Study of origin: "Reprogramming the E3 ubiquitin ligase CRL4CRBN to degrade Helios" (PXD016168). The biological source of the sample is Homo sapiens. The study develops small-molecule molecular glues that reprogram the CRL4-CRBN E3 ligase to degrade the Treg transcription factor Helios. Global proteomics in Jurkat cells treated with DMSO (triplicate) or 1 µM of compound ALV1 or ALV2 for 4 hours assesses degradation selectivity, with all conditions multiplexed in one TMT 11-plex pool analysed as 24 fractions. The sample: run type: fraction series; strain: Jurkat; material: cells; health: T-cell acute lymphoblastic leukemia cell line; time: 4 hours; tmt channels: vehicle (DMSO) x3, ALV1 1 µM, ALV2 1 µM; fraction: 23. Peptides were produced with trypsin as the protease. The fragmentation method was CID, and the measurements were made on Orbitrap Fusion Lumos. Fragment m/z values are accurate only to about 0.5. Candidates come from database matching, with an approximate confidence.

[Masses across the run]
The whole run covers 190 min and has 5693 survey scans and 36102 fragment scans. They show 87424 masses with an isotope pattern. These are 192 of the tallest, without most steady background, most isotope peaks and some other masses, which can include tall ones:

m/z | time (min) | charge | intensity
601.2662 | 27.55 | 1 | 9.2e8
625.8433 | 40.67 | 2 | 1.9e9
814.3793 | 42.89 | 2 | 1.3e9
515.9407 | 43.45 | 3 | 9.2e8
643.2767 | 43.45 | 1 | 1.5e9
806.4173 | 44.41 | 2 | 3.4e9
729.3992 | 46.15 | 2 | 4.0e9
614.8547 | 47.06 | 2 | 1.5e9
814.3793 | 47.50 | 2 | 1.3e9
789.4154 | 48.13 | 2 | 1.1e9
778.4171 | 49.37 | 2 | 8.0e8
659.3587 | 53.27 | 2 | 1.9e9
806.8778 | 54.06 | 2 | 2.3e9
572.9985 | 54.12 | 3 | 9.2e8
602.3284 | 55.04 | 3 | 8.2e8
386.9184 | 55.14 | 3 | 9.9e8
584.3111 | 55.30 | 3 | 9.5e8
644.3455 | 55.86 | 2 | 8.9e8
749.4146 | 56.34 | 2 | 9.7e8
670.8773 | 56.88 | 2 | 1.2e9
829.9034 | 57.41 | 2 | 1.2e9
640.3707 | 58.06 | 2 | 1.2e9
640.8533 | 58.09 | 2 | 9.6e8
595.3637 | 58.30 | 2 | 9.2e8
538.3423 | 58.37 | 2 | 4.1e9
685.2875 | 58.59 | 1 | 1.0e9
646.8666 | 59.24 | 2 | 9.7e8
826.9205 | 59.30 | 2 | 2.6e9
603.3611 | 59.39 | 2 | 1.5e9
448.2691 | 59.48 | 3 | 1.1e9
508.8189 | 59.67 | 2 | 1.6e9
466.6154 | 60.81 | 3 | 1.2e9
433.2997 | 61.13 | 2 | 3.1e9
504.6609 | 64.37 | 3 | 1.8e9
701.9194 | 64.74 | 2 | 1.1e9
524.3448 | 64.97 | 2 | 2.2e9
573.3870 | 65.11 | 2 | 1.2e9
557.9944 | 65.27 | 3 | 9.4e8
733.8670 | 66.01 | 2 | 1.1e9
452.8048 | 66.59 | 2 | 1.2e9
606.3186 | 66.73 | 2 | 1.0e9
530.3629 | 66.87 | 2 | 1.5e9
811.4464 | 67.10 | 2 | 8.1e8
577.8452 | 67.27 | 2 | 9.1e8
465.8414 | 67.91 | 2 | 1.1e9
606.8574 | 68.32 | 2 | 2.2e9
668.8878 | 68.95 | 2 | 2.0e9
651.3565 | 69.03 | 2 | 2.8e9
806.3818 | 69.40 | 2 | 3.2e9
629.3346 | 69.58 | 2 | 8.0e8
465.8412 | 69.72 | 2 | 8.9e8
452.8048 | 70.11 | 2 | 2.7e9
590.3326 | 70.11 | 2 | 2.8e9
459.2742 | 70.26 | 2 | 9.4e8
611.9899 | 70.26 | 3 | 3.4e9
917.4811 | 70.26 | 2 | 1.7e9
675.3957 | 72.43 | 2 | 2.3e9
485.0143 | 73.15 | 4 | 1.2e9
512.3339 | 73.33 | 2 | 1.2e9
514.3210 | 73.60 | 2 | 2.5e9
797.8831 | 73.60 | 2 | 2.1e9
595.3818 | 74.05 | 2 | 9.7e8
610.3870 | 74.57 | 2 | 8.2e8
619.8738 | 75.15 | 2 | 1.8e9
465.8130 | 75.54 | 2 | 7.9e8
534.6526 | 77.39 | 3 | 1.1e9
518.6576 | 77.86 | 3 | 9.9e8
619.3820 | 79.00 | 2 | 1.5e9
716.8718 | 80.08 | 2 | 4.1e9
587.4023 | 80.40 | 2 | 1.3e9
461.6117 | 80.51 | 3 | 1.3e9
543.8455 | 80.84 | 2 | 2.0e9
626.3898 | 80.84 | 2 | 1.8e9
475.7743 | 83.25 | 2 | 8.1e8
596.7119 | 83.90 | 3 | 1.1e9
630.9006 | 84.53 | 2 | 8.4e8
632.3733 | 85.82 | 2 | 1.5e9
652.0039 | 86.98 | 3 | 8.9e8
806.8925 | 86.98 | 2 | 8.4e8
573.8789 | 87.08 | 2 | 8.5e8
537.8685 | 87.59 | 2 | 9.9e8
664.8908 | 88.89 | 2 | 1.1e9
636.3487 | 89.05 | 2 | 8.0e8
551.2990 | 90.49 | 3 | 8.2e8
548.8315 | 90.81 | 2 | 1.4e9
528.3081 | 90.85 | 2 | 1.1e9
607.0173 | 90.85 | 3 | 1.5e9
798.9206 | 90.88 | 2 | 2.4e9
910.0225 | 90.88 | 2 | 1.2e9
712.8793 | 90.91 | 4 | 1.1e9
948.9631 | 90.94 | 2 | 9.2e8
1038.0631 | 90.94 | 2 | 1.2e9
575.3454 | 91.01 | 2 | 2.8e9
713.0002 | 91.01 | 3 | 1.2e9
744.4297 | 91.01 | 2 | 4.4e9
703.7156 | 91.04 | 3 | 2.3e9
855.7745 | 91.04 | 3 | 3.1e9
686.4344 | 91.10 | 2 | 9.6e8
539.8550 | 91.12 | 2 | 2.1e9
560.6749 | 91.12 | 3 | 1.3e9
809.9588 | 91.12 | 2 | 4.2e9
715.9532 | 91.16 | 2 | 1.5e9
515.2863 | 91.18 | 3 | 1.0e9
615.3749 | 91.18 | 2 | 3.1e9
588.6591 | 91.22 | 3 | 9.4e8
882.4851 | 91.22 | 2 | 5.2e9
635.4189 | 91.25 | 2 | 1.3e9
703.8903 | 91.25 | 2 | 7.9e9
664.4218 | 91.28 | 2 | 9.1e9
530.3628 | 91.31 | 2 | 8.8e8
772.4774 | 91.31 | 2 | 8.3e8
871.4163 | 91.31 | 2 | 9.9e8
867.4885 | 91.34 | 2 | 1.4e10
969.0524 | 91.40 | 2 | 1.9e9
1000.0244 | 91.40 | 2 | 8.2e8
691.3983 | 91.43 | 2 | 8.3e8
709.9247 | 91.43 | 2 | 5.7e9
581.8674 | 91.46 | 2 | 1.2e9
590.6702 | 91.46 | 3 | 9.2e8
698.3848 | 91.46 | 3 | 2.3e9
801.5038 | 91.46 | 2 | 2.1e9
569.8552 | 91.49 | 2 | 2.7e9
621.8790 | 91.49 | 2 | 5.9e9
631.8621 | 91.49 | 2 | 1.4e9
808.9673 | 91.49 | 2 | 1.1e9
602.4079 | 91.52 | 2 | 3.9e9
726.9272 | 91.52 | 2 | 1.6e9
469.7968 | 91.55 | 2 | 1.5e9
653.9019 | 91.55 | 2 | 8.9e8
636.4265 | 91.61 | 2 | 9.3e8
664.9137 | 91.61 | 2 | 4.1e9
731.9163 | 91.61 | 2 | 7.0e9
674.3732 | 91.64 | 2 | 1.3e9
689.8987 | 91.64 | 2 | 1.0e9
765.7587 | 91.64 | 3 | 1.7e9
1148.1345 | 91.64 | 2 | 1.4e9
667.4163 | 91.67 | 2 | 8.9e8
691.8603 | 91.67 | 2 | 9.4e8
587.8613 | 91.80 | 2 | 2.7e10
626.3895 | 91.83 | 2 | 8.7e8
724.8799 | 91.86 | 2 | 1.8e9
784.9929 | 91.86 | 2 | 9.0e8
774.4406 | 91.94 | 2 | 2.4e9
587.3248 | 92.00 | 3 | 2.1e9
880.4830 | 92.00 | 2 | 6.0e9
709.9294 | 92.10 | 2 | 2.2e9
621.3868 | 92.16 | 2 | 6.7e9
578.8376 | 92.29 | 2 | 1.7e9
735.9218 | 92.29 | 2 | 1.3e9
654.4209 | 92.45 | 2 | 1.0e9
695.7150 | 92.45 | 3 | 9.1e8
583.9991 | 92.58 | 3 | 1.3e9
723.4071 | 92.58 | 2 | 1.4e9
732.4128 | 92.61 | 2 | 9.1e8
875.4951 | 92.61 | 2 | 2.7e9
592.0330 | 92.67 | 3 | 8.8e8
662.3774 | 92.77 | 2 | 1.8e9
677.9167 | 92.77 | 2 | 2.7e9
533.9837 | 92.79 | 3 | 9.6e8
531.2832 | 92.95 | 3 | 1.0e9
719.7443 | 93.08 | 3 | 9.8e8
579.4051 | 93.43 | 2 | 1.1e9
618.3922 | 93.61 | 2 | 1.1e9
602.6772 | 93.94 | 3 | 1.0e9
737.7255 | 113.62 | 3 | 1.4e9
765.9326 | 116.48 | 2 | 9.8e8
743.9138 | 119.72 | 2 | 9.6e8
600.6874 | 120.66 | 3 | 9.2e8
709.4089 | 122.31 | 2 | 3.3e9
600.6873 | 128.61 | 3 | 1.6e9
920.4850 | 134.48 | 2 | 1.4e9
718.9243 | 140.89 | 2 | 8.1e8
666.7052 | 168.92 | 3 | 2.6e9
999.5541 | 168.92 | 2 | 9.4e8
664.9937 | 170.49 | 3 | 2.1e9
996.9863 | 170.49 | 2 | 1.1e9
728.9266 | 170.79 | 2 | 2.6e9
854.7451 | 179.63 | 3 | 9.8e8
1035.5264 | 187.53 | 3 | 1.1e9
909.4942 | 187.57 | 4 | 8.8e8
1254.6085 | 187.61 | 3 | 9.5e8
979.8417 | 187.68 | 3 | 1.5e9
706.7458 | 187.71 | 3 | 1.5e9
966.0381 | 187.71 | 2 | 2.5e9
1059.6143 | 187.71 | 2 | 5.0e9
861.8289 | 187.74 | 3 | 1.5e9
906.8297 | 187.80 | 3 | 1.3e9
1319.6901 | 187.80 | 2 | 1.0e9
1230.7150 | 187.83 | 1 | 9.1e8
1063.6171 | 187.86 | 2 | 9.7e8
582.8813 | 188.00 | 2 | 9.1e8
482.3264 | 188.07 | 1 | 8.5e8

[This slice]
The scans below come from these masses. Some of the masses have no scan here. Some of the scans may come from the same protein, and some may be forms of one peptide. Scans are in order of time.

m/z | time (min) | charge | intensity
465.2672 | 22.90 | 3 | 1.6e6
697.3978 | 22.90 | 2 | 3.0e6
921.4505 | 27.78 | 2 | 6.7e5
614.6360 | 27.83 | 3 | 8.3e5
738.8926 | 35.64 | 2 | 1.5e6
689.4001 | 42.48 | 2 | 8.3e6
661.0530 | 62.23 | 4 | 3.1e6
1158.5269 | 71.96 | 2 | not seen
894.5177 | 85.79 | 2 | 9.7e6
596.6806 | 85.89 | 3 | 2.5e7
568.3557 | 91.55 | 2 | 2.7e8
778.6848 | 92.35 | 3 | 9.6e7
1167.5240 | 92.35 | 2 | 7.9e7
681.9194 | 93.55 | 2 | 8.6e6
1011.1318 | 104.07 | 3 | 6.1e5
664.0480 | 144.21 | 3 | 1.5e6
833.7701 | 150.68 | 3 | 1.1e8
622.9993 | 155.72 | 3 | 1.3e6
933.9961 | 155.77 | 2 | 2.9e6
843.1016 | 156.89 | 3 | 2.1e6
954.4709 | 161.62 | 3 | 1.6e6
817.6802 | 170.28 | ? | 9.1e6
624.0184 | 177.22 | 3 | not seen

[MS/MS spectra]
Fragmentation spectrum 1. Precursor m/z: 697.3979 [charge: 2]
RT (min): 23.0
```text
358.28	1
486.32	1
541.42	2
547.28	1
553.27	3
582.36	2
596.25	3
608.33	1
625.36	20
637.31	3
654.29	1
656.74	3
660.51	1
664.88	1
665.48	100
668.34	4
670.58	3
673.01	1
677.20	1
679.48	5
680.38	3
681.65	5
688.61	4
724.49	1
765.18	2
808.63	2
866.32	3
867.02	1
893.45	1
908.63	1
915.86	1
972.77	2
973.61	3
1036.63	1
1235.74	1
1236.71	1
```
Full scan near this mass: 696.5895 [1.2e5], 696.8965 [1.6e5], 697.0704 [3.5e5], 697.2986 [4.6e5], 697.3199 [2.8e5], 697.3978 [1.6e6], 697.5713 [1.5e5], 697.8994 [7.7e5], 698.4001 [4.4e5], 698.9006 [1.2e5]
Peak identities: 637.31 is y3; 670.58 is b4; 688.61 is precursor-H2O++
Call: [TMT6plex]-QQALSNM[Oxidation]K[TMT6plex]
Probability correct: 90%
Source protein: Rho GTPase-activating protein 15 (ARHGAP15, Q53QZ3)

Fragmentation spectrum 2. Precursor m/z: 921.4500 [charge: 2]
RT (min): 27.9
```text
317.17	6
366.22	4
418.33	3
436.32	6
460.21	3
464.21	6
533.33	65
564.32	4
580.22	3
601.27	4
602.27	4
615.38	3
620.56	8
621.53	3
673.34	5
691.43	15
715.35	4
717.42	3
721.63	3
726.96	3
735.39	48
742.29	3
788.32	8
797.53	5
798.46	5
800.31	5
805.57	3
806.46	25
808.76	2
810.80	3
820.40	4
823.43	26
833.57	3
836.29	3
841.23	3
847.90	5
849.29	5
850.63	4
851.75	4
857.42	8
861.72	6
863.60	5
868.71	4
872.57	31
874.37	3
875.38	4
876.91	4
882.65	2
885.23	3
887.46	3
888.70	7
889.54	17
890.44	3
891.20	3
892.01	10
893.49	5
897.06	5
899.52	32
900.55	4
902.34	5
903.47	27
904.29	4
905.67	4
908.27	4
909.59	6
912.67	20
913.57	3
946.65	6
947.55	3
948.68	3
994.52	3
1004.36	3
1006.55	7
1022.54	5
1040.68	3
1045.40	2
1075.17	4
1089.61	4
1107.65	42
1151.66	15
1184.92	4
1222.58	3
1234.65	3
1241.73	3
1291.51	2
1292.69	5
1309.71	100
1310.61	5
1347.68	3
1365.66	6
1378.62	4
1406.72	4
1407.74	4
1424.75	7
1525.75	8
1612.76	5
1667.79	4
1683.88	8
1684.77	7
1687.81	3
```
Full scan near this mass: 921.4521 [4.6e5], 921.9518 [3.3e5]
Peak identities: 691.43 is y6; 820.40 is y7; 1006.55 is y9; 1107.65 is y10; 1222.58 is y11; 1309.71 is y12; 1424.75 is y13; 1525.75 is y14; 317.17 is b1; 418.33 is b2; 533.33 is b3; 735.39 is b5; 1022.54 is b8; 1151.66 is b9; 1365.66 is b11; 1667.79 is b14; 1089.61 is y10-H2O; 1292.69 is y12-NH3; 1406.72 is y13-H2O; 717.42 is b5-H2O; 1234.65 is b10-H2O; 1347.68 is b11-H2O; 994.52 is a8; 912.67 is precursor-H2O++; 1310.61 is y12 M+1
Call: [TMT6plex]-STN[Deamidated]SDTSVETLNSTR
Probability correct: 99%
Source protein: Rho GTPase-activating protein 15 (ARHGAP15, Q53QZ3)

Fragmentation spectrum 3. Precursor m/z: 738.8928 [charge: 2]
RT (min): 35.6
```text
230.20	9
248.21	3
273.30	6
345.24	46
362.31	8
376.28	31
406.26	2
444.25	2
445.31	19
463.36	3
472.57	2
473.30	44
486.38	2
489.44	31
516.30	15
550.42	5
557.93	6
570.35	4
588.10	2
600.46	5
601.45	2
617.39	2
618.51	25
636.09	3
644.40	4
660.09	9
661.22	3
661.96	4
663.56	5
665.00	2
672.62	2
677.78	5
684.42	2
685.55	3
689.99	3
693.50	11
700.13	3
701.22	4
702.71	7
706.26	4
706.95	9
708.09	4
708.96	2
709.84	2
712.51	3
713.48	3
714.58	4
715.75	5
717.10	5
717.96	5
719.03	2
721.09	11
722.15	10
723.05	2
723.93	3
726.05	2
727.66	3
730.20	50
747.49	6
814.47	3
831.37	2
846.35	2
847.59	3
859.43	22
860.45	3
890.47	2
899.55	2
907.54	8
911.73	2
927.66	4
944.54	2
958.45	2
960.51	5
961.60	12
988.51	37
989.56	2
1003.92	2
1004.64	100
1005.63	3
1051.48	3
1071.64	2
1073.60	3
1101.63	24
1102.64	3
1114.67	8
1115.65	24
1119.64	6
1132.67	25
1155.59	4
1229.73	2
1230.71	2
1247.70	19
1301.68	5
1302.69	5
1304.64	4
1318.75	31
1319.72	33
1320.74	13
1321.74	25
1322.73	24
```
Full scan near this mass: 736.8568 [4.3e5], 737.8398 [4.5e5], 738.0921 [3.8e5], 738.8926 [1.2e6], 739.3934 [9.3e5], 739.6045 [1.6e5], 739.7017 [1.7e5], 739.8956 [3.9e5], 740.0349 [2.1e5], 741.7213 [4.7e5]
Peak identities: 376.28 is y1; 489.44 is y2; 618.51 is y3; 747.49 is y4; 907.54 is y5; 1004.64 is y6; 1132.67 is y7; 345.24 is b1; 473.30 is b2; 570.35 is b3; 859.43 is b5; 988.51 is b6; 1101.63 is b7; 600.46 is y3-H2O; 1114.67 is y7-H2O; 1115.65 is y7-NH3; 713.48 is b4-NH3; 445.31 is a2; 960.51 is a6; 1073.60 is a7; 730.20 is precursor-H2O++; 860.45 is b5 M+1; 989.56 is b6 M+1; 1005.63 is y6 M+1; 1102.64 is b7 M+1
Call: [TMT6plex]-DQPC[Carbamidomethyl]EEIK[TMT6plex]
Probability correct: 99%
Source protein: DNA repair-scaffolding protein (SPIDR, Q14159)

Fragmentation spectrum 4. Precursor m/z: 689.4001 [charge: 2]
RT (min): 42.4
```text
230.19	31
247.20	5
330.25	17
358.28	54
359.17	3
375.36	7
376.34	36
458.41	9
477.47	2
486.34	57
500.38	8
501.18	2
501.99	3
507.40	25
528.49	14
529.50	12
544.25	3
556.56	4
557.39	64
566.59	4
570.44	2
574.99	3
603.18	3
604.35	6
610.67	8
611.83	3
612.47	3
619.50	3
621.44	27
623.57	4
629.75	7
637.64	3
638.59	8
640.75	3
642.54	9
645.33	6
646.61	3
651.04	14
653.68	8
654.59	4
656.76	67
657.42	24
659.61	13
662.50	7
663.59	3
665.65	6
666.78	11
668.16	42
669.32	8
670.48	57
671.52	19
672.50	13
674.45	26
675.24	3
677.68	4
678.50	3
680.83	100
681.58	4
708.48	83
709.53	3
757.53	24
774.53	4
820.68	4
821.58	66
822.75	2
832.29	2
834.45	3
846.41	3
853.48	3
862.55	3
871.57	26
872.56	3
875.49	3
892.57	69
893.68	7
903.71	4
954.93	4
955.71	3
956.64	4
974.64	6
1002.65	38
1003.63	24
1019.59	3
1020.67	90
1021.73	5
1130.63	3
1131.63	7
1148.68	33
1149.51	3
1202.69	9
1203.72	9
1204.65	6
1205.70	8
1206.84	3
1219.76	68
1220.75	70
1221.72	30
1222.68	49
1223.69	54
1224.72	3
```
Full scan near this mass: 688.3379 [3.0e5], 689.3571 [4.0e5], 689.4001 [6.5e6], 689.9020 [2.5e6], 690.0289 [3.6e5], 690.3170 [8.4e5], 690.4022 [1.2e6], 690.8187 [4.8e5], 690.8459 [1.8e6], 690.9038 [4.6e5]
Peak identities: 376.34 is y1; 507.40 is y2; 621.44 is y3; 708.48 is y4; 821.58 is y5; 892.57 is y6; 1020.67 is y7; 358.28 is b1; 486.34 is b2; 557.39 is b3; 670.48 is b4; 757.53 is b5; 871.57 is b6; 1002.65 is b7; 853.48 is b6-H2O; 330.25 is a1; 458.41 is a2; 974.64 is a7; 680.83 is precursor-H2O++; 359.17 is b1 M+1; 671.52 is b4 M+1; 709.53 is y4 M+1; 822.75 is y5 M+1; 872.56 is b6 M+1; 893.68 is y6 M+1; 1021.73 is y7 M+1
Call: [TMT6plex]-QQALSNMK[TMT6plex]
Probability correct: 99%
Source protein: Rho GTPase-activating protein 15 (ARHGAP15, Q53QZ3)

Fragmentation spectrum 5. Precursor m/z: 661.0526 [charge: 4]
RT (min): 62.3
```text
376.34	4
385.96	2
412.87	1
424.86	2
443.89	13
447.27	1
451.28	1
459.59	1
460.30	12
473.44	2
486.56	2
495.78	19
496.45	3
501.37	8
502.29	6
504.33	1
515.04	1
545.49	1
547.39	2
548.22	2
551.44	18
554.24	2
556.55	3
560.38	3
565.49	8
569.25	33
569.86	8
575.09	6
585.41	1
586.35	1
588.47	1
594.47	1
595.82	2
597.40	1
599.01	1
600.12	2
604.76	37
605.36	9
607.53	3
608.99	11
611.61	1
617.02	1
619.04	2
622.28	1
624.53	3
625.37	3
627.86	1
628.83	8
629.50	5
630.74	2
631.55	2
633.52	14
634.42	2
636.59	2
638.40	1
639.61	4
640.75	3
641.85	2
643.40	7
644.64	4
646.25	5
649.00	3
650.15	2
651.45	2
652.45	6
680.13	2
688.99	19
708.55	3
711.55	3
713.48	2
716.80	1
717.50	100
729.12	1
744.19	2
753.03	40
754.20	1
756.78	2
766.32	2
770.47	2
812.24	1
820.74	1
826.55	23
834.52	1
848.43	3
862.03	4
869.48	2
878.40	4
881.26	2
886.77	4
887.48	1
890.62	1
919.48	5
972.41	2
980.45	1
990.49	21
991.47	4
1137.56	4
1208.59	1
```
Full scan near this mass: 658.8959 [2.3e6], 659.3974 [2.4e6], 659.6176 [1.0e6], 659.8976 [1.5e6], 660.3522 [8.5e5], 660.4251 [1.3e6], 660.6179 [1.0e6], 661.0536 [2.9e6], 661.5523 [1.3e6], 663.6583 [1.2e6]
Peak identities: 376.34 is y1; 886.77 is y5; 443.89 is y5++; 565.49 is y7++; 608.99 is y8++; 688.99 is y9++; 717.50 is y10++; 753.03 is y11++; 826.55 is y12++; 551.44 is y12+++; 862.03 is y13++; 848.43 is b6; 919.48 is b7; 460.30 is b7++; 990.49 is b8; 495.78 is b8++; 1137.56 is b9; 604.76 is b10++; 633.52 is b11++; 878.40 is b15++; 643.40 is y3-NH3; 569.25 is b9++ or y13-H2O+++
Call: [TMT6plex]-DGSDEDAAFAGC[Carbamidomethyl]SQDPEFHK[TMT6plex]
Probability correct: 99%
Source protein: Sortilin-related receptor (SORL1, Q92673)

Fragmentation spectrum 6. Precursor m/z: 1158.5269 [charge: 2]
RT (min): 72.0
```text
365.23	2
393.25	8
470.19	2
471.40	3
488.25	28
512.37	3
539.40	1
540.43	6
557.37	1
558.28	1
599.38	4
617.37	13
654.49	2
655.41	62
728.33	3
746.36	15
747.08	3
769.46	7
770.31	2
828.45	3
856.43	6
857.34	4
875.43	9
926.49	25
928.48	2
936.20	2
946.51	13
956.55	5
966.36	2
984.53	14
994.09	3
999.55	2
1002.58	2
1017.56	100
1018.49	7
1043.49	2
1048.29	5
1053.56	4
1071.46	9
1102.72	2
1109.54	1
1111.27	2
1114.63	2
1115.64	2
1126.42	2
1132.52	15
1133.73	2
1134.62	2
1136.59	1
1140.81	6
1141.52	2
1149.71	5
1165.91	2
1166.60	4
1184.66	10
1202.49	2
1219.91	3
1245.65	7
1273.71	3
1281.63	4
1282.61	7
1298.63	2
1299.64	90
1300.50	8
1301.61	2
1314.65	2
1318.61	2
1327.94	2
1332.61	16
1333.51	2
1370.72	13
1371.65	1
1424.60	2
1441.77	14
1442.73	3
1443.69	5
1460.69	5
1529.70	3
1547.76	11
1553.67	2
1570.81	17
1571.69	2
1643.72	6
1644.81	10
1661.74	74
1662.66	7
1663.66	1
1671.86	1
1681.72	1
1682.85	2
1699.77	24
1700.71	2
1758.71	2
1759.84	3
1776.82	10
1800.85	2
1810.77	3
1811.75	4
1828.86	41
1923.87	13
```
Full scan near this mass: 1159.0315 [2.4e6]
Peak identities: 488.25 is y4; 617.37 is y5; 746.36 is y6; 875.43 is y7; 946.51 is y8; 1017.56 is y9; 1132.52 is y10; 1245.65 is y11; 1332.61 is y12; 1460.69 is y13; 1547.76 is y14; 1661.74 is y15; 1776.82 is y16; 1923.87 is y17; 393.25 is b1; 540.43 is b2; 655.41 is b3; 769.46 is b4; 856.43 is b5; 984.53 is b6; 1071.46 is b7; 1184.66 is b8; 1299.64 is b9; 1370.72 is b10; 1441.77 is b11; 1570.81 is b12; 1699.77 is b13; 1828.86 is b14; 599.38 is y5-H2O; 728.33 is y6-H2O; 999.55 is y9-H2O; 1114.63 is y10-H2O; 1314.65 is y12-H2O; 1443.69 is y13-NH3; 1529.70 is y14-H2O; 1643.72 is y15-H2O; 1644.81 is y15-NH3; 1759.84 is y16-NH3; 966.36 is b6-H2O; 1053.56 is b7-H2O; 1166.60 is b8-H2O; 1281.63 is b9-H2O; 1282.61 is b9-NH3; 1553.67 is b12-NH3; 1810.77 is b14-H2O; 1811.75 is b14-NH3; 512.37 is a2; 828.45 is a5; 956.55 is a6; 1800.85 is a14; 1149.71 is precursor-H2O++; 770.31 is b4 M+1; 1018.49 is y9 M+1; 1115.64 is y10-H2O M+1; 1300.50 is b9 M+1; 1333.51 is y12 M+1; 1371.65 is b10 M+1; 1571.69 is b12 M+1; 1662.66 is y15 M+1; 1700.71 is b13 M+1
Call: [TMT6plex]-YFDNSQSLDAAEEEPSER
Probability correct: 99%
Source protein: Isoform 2 of Tetratricopeptide repeat protein 17 (TTC17, Q96AE7-2)

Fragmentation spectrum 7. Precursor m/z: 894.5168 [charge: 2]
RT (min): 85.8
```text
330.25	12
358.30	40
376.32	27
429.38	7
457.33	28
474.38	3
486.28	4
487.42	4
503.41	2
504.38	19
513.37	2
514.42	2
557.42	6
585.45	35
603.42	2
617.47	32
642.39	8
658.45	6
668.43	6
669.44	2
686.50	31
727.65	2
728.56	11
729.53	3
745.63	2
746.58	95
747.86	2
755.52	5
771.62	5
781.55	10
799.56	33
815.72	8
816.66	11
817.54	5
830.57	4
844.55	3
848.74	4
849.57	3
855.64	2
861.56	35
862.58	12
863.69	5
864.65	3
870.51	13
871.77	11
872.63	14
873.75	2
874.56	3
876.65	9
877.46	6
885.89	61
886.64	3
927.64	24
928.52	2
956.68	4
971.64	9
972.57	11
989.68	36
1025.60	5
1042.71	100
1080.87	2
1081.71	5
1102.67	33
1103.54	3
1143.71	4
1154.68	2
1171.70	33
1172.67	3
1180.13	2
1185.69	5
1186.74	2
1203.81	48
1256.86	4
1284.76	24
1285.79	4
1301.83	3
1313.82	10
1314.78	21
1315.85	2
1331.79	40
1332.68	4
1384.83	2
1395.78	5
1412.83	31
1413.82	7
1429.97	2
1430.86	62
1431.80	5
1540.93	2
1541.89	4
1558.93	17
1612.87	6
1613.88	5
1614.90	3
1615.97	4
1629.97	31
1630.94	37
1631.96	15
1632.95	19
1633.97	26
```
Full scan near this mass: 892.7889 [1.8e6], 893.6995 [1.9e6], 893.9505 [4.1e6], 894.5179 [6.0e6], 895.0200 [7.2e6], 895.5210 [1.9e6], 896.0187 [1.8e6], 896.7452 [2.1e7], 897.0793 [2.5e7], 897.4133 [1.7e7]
Peak identities: 376.32 is y1; 504.38 is y2; 617.47 is y3; 746.58 is y4; 861.56 is y5; 989.68 is y6; 1102.67 is y7; 1203.81 is y8; 1331.79 is y9; 1430.86 is y10; 358.30 is b1; 457.33 is b2; 585.45 is b3; 686.50 is b4; 799.56 is b5; 927.64 is b6; 1042.71 is b7; 1171.70 is b8; 1284.76 is b9; 1412.83 is b10; 487.42 is y2-NH3; 728.56 is y4-H2O; 844.55 is y5-NH3; 971.64 is y6-H2O; 972.57 is y6-NH3; 1185.69 is y8-H2O; 1313.82 is y9-H2O; 1314.78 is y9-NH3; 668.43 is b4-H2O; 781.55 is b5-H2O; 1025.60 is b7-NH3; 1154.68 is b8-NH3; 1395.78 is b10-NH3; 330.25 is a1; 429.38 is a2; 557.42 is a3; 658.45 is a4; 1143.71 is a8; 1384.83 is a10; 885.89 is precursor-H2O++; 862.58 is y5 M+1; 928.52 is b6 M+1; 1103.54 is y7 M+1; 1172.67 is b8 M+1; 1285.79 is b9 M+1; 1315.85 is y9-NH3 M+1; 1332.68 is y9 M+1; 1431.80 is y10 M+1
Call: [TMT6plex]-QVQTLQDELQK[TMT6plex]
Probability correct: 99%
Source protein: Microtubule-actin cross-linking factor 1, isoforms 1/2/3/4/5 (MACF1, Q9UPN3)

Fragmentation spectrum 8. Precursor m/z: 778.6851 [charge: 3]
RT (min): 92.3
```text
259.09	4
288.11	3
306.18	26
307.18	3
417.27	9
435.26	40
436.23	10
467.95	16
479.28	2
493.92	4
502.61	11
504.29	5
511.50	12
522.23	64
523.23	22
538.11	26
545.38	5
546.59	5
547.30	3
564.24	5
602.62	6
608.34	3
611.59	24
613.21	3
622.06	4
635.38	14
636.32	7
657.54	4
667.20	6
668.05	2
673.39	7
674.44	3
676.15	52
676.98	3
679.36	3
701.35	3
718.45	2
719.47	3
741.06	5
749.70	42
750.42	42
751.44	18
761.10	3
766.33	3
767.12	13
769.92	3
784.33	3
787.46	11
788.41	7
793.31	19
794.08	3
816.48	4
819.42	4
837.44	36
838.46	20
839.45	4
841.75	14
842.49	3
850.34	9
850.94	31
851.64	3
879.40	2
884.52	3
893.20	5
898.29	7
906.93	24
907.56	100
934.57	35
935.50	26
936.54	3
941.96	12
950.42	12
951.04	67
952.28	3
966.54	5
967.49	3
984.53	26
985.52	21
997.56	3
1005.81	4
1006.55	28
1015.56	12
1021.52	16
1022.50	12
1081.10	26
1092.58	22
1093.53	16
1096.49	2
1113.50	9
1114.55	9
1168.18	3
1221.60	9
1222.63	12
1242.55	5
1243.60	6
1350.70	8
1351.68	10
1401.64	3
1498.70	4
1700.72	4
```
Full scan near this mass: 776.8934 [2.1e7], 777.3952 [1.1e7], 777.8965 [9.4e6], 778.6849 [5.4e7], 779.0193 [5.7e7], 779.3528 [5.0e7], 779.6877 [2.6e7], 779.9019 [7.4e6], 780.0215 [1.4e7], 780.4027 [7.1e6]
Peak identities: 306.18 is y2; 435.26 is y3; 522.23 is y4; 635.38 is y5; 750.42 is y6; 837.44 is y7; 984.53 is y8; 1113.50 is y9; 1242.55 is y10; 622.06 is y10++; 657.54 is y11++; 545.38 is b3; 673.39 is b4; 787.46 is b5; 934.57 is b6; 467.95 is b6++; 1021.52 is b7; 511.50 is b7++; 1092.58 is b8; 1221.60 is b9; 611.59 is b9++; 1350.70 is b10; 676.15 is b10++; 749.70 is b11++; 793.31 is b12++; 850.34 is b13++; 906.93 is b14++; 950.42 is b15++; 417.27 is y3-H2O; 504.29 is y4-H2O; 819.42 is y7-H2O; 966.54 is y8-H2O; 1096.49 is y9-NH3; 436.23 is y3 M+1; 523.23 is y4 M+1; 636.32 is y5 M+1; 674.44 is b4 M+1; 751.44 is y6 M+1; 788.41 is b5 M+1; 838.46 is y7 M+1; 935.50 is b6 M+1; 985.52 is y8 M+1; 1022.50 is b7 M+1; 1093.53 is b8 M+1
Call: [TMT6plex]-EGEQNFSAEEFSDISEMR
Probability correct: 99%
Source protein: Nck-associated protein 1-like (NCKAP1L, P55160)

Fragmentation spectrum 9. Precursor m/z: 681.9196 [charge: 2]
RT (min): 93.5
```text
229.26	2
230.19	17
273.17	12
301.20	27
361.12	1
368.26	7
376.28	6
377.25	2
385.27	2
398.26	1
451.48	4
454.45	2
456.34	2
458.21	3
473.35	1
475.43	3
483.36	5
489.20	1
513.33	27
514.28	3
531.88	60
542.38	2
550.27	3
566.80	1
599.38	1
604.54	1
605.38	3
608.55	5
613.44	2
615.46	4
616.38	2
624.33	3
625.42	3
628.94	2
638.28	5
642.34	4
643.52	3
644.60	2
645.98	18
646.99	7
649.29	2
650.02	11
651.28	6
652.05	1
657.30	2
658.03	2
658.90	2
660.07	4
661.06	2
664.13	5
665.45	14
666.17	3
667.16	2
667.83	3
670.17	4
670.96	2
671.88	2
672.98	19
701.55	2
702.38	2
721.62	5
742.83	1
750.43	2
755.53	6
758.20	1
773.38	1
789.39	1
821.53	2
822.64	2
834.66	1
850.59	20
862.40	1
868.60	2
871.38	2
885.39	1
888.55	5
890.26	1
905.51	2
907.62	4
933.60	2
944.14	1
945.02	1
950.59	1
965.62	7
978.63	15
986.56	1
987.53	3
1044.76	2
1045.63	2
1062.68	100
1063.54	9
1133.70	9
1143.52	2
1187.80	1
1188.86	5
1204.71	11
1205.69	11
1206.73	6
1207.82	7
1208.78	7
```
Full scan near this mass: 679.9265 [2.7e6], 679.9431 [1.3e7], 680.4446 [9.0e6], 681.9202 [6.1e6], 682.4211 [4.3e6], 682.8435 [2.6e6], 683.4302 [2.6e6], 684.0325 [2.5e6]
Peak identities: 385.27 is y3; 513.33 is y5; 642.34 is y6; 755.53 is y7; 868.60 is y8; 965.62 is y9; 483.36 is y9++; 1062.68 is y10; 531.88 is y10++; 301.20 is b1; 608.55 is b4; 721.62 is b5; 850.59 is b6; 907.62 is b7; 978.63 is b8; 1188.86 is b10; 368.26 is y3-NH3; 624.33 is y6-H2O; 273.17 is a1; 672.98 is precursor-H2O++; 514.28 is y5 M+1; 1063.54 is y10 M+1
Call: [TMT6plex]-APPLLEGAPLR
Probability correct: 99%
Source protein: Transcription initiation factor TFIID subunit 6 (TAF6, P49848)

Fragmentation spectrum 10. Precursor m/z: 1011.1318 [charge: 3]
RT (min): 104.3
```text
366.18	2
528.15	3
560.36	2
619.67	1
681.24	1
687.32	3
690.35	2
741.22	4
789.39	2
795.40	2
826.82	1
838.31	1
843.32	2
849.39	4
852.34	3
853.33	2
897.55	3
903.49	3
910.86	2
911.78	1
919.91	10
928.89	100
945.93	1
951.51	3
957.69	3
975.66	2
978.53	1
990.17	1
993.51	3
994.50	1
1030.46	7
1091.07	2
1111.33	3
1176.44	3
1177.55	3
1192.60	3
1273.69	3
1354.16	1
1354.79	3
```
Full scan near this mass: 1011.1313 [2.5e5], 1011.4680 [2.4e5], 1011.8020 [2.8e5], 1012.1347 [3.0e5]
Peak identities: no ion series assigned
Call: not identified

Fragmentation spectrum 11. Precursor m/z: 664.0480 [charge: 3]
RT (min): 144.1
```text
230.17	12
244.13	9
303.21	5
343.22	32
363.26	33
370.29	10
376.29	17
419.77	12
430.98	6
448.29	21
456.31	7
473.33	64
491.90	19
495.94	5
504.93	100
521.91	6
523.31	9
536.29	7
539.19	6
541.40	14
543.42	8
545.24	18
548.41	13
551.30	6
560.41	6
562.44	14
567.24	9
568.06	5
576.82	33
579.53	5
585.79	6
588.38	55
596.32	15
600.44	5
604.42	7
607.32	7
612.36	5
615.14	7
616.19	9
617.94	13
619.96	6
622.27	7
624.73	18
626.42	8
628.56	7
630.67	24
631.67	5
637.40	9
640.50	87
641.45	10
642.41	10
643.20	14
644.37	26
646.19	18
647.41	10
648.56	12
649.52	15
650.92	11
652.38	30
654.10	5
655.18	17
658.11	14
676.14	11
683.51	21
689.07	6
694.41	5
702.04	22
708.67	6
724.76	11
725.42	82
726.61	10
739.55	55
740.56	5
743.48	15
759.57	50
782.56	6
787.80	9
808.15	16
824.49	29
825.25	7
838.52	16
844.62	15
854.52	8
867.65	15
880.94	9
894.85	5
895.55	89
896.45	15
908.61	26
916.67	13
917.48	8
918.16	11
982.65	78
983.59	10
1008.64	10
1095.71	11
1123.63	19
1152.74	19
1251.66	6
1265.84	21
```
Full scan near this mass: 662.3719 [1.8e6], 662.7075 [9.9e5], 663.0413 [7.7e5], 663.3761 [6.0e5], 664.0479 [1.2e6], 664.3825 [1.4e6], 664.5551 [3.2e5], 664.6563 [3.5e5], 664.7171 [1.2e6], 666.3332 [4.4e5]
Peak identities: 303.21 is y2; 473.33 is y4; 588.38 is y5; 725.42 is y6; 363.26 is y6++; 838.52 is y7; 419.77 is y7++; 895.55 is y8; 448.29 is y8++; 1008.64 is y9; 504.93 is y9++; 1123.63 is y10; 562.44 is y10++; 1251.66 is y11; 626.42 is y11++; 676.14 is y12++; 824.49 is y15++; 343.22 is b1; 541.40 is b3; 640.50 is b4; 739.55 is b5; 867.65 is b6; 982.65 is b7; 1095.71 is b8; 548.41 is b8++; 1152.74 is b9; 576.82 is b9++; 1265.84 is b10; 702.04 is b11++; 759.57 is b12++; 844.62 is b14++; 908.61 is b15++; 456.31 is y4-NH3; 495.94 is y9-H2O++; 658.11 is precursor-H2O+++; 641.45 is b4 M+1; 726.61 is y6 M+1; 740.56 is b5 M+1; 896.45 is y8 M+1; 983.59 is b7 M+1
Call: [TMT6plex]-LPTVVQDLGLHDGIQR
Probability correct: 99%
Source protein: Bifunctional heparan sulfate N-deacetylase/N-sulfotransferase 2 (NDST2, P52849)

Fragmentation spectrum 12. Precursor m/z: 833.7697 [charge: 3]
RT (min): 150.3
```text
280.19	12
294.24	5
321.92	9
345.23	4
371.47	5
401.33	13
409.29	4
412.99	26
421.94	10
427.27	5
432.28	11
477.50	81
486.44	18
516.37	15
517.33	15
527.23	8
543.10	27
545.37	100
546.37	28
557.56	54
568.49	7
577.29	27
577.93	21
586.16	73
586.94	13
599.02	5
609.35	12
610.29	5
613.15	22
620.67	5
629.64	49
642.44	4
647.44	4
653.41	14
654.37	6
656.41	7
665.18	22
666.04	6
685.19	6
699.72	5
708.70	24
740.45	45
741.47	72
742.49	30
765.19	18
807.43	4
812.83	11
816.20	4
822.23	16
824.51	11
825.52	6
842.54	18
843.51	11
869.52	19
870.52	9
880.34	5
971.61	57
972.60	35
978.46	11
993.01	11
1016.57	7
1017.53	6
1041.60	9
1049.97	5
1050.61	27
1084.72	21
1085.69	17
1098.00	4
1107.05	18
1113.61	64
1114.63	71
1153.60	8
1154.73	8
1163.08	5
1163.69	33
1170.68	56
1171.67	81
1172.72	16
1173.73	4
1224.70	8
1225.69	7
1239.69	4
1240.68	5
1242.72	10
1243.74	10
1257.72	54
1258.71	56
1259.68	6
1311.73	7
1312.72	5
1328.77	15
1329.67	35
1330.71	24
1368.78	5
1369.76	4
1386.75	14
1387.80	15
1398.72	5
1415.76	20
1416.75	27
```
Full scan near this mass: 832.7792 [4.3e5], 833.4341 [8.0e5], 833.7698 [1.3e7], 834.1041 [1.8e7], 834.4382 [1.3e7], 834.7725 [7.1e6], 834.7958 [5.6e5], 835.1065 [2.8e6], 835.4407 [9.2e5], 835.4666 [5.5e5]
Peak identities: 401.33 is y3; 516.37 is y4; 653.41 is y5; 740.45 is y6; 869.52 is y7; 1016.57 is y8; 1113.61 is y9; 557.56 is y9++; 1170.68 is y10; 586.16 is y10++; 1257.72 is y11; 629.64 is y11++; 1328.77 is y12; 1415.76 is y13; 708.70 is y13++; 765.19 is y14++; 978.46 is y18++; 345.23 is b1; 432.28 is b2; 545.37 is b3; 642.44 is b4; 321.92 is b4++; 741.47 is b5; 842.54 is b6; 421.94 is b6++; 971.61 is b7; 486.44 is b7++; 1084.72 is b8; 1171.67 is b9; 1242.72 is b10; 1329.67 is b11; 1386.75 is b12; 816.20 is b14++; 1049.97 is b18++; 1107.05 is b19++; 1163.08 is b20++; 1239.69 is y11-H2O; 1240.68 is y11-NH3; 1398.72 is y13-NH3; 824.51 is b6-H2O; 1224.70 is b10-H2O; 1368.78 is b12-H2O; 517.33 is a3; 665.18 is y12++ or b11++; 546.37 is b3 M+1; 654.37 is y5 M+1; 825.52 is b6-H2O M+1; 843.51 is b6 M+1; 870.52 is y7 M+1; 972.60 is b7 M+1; 1085.69 is b8 M+1; 1172.72 is b9 M+1; 1225.69 is b10-H2O M+1; 1330.71 is b11 M+1; 1369.76 is b12-H2O M+1
Call: [TMT6plex]-DSIPVTELSASGPFESHDLLR
Probability correct: 99%
Source protein: Proteasome maturation protein (POMP, Q9Y244)

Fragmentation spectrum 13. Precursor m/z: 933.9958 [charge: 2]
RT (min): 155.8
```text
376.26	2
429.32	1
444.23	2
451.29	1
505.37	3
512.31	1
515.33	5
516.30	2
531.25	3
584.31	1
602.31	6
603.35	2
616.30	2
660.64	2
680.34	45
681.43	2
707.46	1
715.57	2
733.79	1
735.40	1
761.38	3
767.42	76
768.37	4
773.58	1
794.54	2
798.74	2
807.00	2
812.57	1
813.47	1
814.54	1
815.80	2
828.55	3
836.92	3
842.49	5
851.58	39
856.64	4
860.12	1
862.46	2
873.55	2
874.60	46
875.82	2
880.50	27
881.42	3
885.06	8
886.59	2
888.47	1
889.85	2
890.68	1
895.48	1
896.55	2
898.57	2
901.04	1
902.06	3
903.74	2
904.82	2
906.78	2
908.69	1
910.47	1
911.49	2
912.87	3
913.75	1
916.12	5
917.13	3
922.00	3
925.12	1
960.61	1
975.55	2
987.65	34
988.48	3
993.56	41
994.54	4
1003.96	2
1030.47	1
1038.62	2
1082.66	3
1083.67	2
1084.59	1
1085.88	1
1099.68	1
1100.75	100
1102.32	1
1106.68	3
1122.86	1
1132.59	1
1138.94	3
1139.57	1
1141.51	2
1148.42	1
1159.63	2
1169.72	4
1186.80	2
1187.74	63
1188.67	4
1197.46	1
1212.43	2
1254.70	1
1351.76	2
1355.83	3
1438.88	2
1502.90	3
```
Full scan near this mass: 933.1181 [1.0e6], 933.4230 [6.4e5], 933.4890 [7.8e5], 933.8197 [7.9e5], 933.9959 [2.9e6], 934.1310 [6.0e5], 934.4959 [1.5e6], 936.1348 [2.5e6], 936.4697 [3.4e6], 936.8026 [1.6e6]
Peak identities: 680.34 is y6; 767.42 is y7; 880.50 is y8; 993.56 is y9; 1106.68 is y10; 1351.76 is y13; 603.35 is b4; 761.38 is b6; 874.60 is b7; 987.65 is b8; 1100.75 is b9; 1187.74 is b10; 1355.83 is b12; 1502.90 is b13; 856.64 is b7-H2O; 1082.66 is b9-H2O; 1169.72 is b10-H2O; 681.43 is y6 M+1; 768.37 is y7 M+1; 881.42 is y8 M+1; 988.48 is b8 M+1; 994.54 is y9 M+1; 1188.67 is b10 M+1
Call: [TMT6plex]-QASSGTIILSPAM[Oxidation]QAF
Probability correct: 99%
Source protein: Nck-associated protein 1-like (NCKAP1L, P55160)

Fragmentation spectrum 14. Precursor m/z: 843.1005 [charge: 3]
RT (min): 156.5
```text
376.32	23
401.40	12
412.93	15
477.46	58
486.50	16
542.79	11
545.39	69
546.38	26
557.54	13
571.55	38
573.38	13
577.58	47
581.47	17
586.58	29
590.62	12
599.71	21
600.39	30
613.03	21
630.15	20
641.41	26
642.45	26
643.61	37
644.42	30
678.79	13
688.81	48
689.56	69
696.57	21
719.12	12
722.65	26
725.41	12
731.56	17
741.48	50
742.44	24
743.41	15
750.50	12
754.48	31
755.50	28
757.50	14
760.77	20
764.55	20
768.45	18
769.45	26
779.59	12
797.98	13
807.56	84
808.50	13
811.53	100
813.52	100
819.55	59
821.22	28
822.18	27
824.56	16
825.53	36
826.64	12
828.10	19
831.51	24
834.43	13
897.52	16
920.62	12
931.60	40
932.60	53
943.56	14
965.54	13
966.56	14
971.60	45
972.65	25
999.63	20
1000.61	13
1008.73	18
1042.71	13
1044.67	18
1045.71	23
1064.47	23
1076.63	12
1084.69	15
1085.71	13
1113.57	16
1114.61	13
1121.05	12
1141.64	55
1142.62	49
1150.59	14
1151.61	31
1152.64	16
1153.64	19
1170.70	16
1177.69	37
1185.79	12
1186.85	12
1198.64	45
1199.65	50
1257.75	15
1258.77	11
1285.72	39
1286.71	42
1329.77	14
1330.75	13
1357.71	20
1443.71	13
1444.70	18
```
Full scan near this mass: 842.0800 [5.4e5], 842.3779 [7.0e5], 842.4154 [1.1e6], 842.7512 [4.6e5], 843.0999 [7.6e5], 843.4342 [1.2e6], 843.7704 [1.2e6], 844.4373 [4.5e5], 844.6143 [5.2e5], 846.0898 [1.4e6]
Against scan 12, the neutral mass is about 27.99 Da heavier. The peaks in common include that scan's b3, b4, b5, b7, b8, b11 and y3. Shifted by that mass, divided by the ion's charge: scan 12's y6 to 768.45, y7 to 897.52, y8 to 1044.67, y9 to 1141.64, y9++ to 571.55.
Peak identities: 401.40 is y3; 768.45 is y6; 897.52 is y7; 1044.67 is y8; 1141.64 is y9; 571.55 is y9++; 1198.64 is y10; 1285.72 is y11; 643.61 is y11++; 1443.71 is y13; 722.65 is y13++; 545.39 is b3; 642.45 is b4; 741.48 is b5; 971.60 is b7; 1084.69 is b8; 1329.77 is b11; 750.50 is y6-H2O; 824.56 is b6-H2O; 613.03 is b10-H2O++; 943.56 is y17++ or a7; 546.38 is b3 M+1; 972.65 is b7 M+1; 1142.62 is y9 M+1; 1330.75 is b11 M+1
Call: [TMT6plex]-DSIPVTELSASGPFES[Formyl]HDLLR
Probability correct: 85%
Source protein: Proteasome maturation protein (POMP, Q9Y244)

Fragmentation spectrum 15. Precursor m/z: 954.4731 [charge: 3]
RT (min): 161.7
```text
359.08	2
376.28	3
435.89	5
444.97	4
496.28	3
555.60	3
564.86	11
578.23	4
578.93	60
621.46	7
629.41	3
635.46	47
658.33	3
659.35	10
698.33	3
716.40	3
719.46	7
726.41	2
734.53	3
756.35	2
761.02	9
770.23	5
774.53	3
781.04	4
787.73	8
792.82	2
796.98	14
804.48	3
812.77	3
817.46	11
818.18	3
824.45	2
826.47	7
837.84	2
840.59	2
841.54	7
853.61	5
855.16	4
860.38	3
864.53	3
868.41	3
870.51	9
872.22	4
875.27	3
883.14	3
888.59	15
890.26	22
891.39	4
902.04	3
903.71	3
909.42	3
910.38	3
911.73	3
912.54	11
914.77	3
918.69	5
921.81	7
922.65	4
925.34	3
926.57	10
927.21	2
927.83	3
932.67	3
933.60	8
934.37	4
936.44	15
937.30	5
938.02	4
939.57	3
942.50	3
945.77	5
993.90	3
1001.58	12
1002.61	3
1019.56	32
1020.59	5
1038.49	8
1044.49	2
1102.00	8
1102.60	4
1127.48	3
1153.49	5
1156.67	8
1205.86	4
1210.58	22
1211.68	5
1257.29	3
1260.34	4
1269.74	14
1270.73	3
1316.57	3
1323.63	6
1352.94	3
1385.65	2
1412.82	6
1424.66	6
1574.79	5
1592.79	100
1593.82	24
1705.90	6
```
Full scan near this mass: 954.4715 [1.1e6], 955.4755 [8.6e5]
Peak identities: 659.35 is y5; 774.53 is y6; 1038.49 is y8; 1153.49 is y9; 1210.58 is y10; 1323.63 is y11; 1424.66 is y12; 1592.79 is y14; 796.98 is y14++; 1705.90 is y15; 853.61 is y15++; 629.41 is b4; 888.59 is b7; 1019.56 is b8; 1156.67 is b9; 578.93 is b9++; 1269.74 is b10; 635.46 is b10++; 719.46 is b12++; 826.47 is b14++; 855.16 is b15++; 912.54 is b16++; 1257.29 is b21++; 756.35 is y6-H2O; 1574.79 is y14-H2O; 870.51 is b7-H2O; 1001.58 is b8-H2O; 761.02 is b13-H2O++; 817.46 is b14-H2O++; 1211.68 is y10 M+1; 1270.73 is b10 M+1; 1593.82 is y14 M+1
Call: [TMT6plex]-ISQASATMHLPATIGDYTDFYSSR
Probability correct: 99%
Source protein: Fumarylacetoacetase (FAH, P16930)

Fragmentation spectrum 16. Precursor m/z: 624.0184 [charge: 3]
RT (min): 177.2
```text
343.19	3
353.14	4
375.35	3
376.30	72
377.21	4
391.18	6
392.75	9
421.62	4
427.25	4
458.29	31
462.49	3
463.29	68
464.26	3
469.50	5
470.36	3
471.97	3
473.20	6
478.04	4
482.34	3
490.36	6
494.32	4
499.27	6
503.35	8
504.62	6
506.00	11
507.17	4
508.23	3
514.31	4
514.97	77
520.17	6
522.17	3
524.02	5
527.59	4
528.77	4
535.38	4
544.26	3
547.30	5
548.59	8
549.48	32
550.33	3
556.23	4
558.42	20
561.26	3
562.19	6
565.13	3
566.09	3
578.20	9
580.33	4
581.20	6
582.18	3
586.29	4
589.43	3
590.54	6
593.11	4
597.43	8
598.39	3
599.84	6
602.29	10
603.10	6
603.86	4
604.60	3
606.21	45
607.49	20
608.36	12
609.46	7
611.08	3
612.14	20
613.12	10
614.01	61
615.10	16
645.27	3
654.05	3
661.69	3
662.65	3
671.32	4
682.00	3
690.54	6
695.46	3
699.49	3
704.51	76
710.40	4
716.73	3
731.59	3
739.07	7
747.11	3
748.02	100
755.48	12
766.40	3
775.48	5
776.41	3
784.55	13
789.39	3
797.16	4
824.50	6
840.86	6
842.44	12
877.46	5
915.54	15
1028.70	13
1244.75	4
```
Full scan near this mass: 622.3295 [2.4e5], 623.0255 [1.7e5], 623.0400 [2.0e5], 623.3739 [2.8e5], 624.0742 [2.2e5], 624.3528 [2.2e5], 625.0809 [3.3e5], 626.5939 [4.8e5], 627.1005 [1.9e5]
Peak identities: 376.30 is y1; 463.29 is y2; 755.48 is y4; 842.44 is y5; 671.32 is b4; 784.55 is b5; 392.75 is b5++; 915.54 is b6; 458.29 is b6++; 1028.70 is b7; 514.97 is b7++; 558.42 is b8++; 1244.75 is b9; 704.51 is b10++; 748.02 is b11++; 824.50 is y5-H2O; 506.00 is b7-H2O++; 549.48 is b8-H2O++; 614.01 is b9-H2O++; 377.21 is y1 M+1; 464.26 is y2 M+1
Call: [TMT6plex]-QIAELMLSEYSK[TMT6plex]
Probability correct: 99%
Source protein: Rho GTPase-activating protein 15 (ARHGAP15, Q53QZ3)

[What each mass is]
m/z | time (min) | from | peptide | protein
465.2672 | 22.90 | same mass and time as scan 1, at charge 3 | [TMT6plex]-QQALSNM[Oxidation]K[TMT6plex] | ARHGAP15
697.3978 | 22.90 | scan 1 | [TMT6plex]-QQALSNM[Oxidation]K[TMT6plex] | ARHGAP15
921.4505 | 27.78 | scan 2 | [TMT6plex]-STN[Deamidated]SDTSVETLNSTR | ARHGAP15
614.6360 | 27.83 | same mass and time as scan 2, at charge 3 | [TMT6plex]-STN[Deamidated]SDTSVETLNSTR | ARHGAP15
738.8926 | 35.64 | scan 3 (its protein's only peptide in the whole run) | [TMT6plex]-DQPC[Carbamidomethyl]EEIK[TMT6plex] | SPIDR (rests on one peptide)
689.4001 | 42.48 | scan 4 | [TMT6plex]-QQALSNMK[TMT6plex] | ARHGAP15
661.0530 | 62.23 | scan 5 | [TMT6plex]-DGSDEDAAFAGC[Carbamidomethyl]SQDPEFHK[TMT6plex] | SORL1
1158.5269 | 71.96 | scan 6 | [TMT6plex]-YFDNSQSLDAAEEEPSER | TTC17
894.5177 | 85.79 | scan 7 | [TMT6plex]-QVQTLQDELQK[TMT6plex] | MACF1
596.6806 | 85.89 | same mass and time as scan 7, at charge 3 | [TMT6plex]-QVQTLQDELQK[TMT6plex] | MACF1
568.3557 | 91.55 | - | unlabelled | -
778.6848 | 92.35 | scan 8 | [TMT6plex]-EGEQNFSAEEFSDISEMR | NCKAP1L
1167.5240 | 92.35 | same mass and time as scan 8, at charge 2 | [TMT6plex]-EGEQNFSAEEFSDISEMR | NCKAP1L
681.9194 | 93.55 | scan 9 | [TMT6plex]-APPLLEGAPLR | TAF6
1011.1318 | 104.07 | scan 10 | unlabelled | -
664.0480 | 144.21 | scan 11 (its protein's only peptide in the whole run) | [TMT6plex]-LPTVVQDLGLHDGIQR | NDST2 (rests on one peptide)
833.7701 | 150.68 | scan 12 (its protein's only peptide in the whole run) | [TMT6plex]-DSIPVTELSASGPFESHDLLR | POMP (rests on one peptide)
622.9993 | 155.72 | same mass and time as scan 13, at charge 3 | [TMT6plex]-QASSGTIILSPAM[Oxidation]QAF | NCKAP1L
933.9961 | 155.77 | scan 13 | [TMT6plex]-QASSGTIILSPAM[Oxidation]QAF | NCKAP1L
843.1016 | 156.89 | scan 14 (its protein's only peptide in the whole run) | [TMT6plex]-DSIPVTELSASGPFES[Formyl]HDLLR | POMP (rests on one peptide)
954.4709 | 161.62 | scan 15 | [TMT6plex]-ISQASATMHLPATIGDYTDFYSSR | FAH
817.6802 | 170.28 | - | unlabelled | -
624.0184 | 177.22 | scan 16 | [TMT6plex]-QIAELMLSEYSK[TMT6plex] | ARHGAP15

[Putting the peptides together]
- Scans 1, 2, 4 and 16: 3 peptides of Rho GTPase-activating protein 15 (ARHGAP15, Q53QZ3). These scans cover residues 4-18, 122-129 and 457-468 of its 475 residues.
- Scans 8 and 13: 2 peptides of Nck-associated protein 1-like (NCKAP1L, P55160). These scans cover residues 800-815 and 821-838 of its 1127 residues.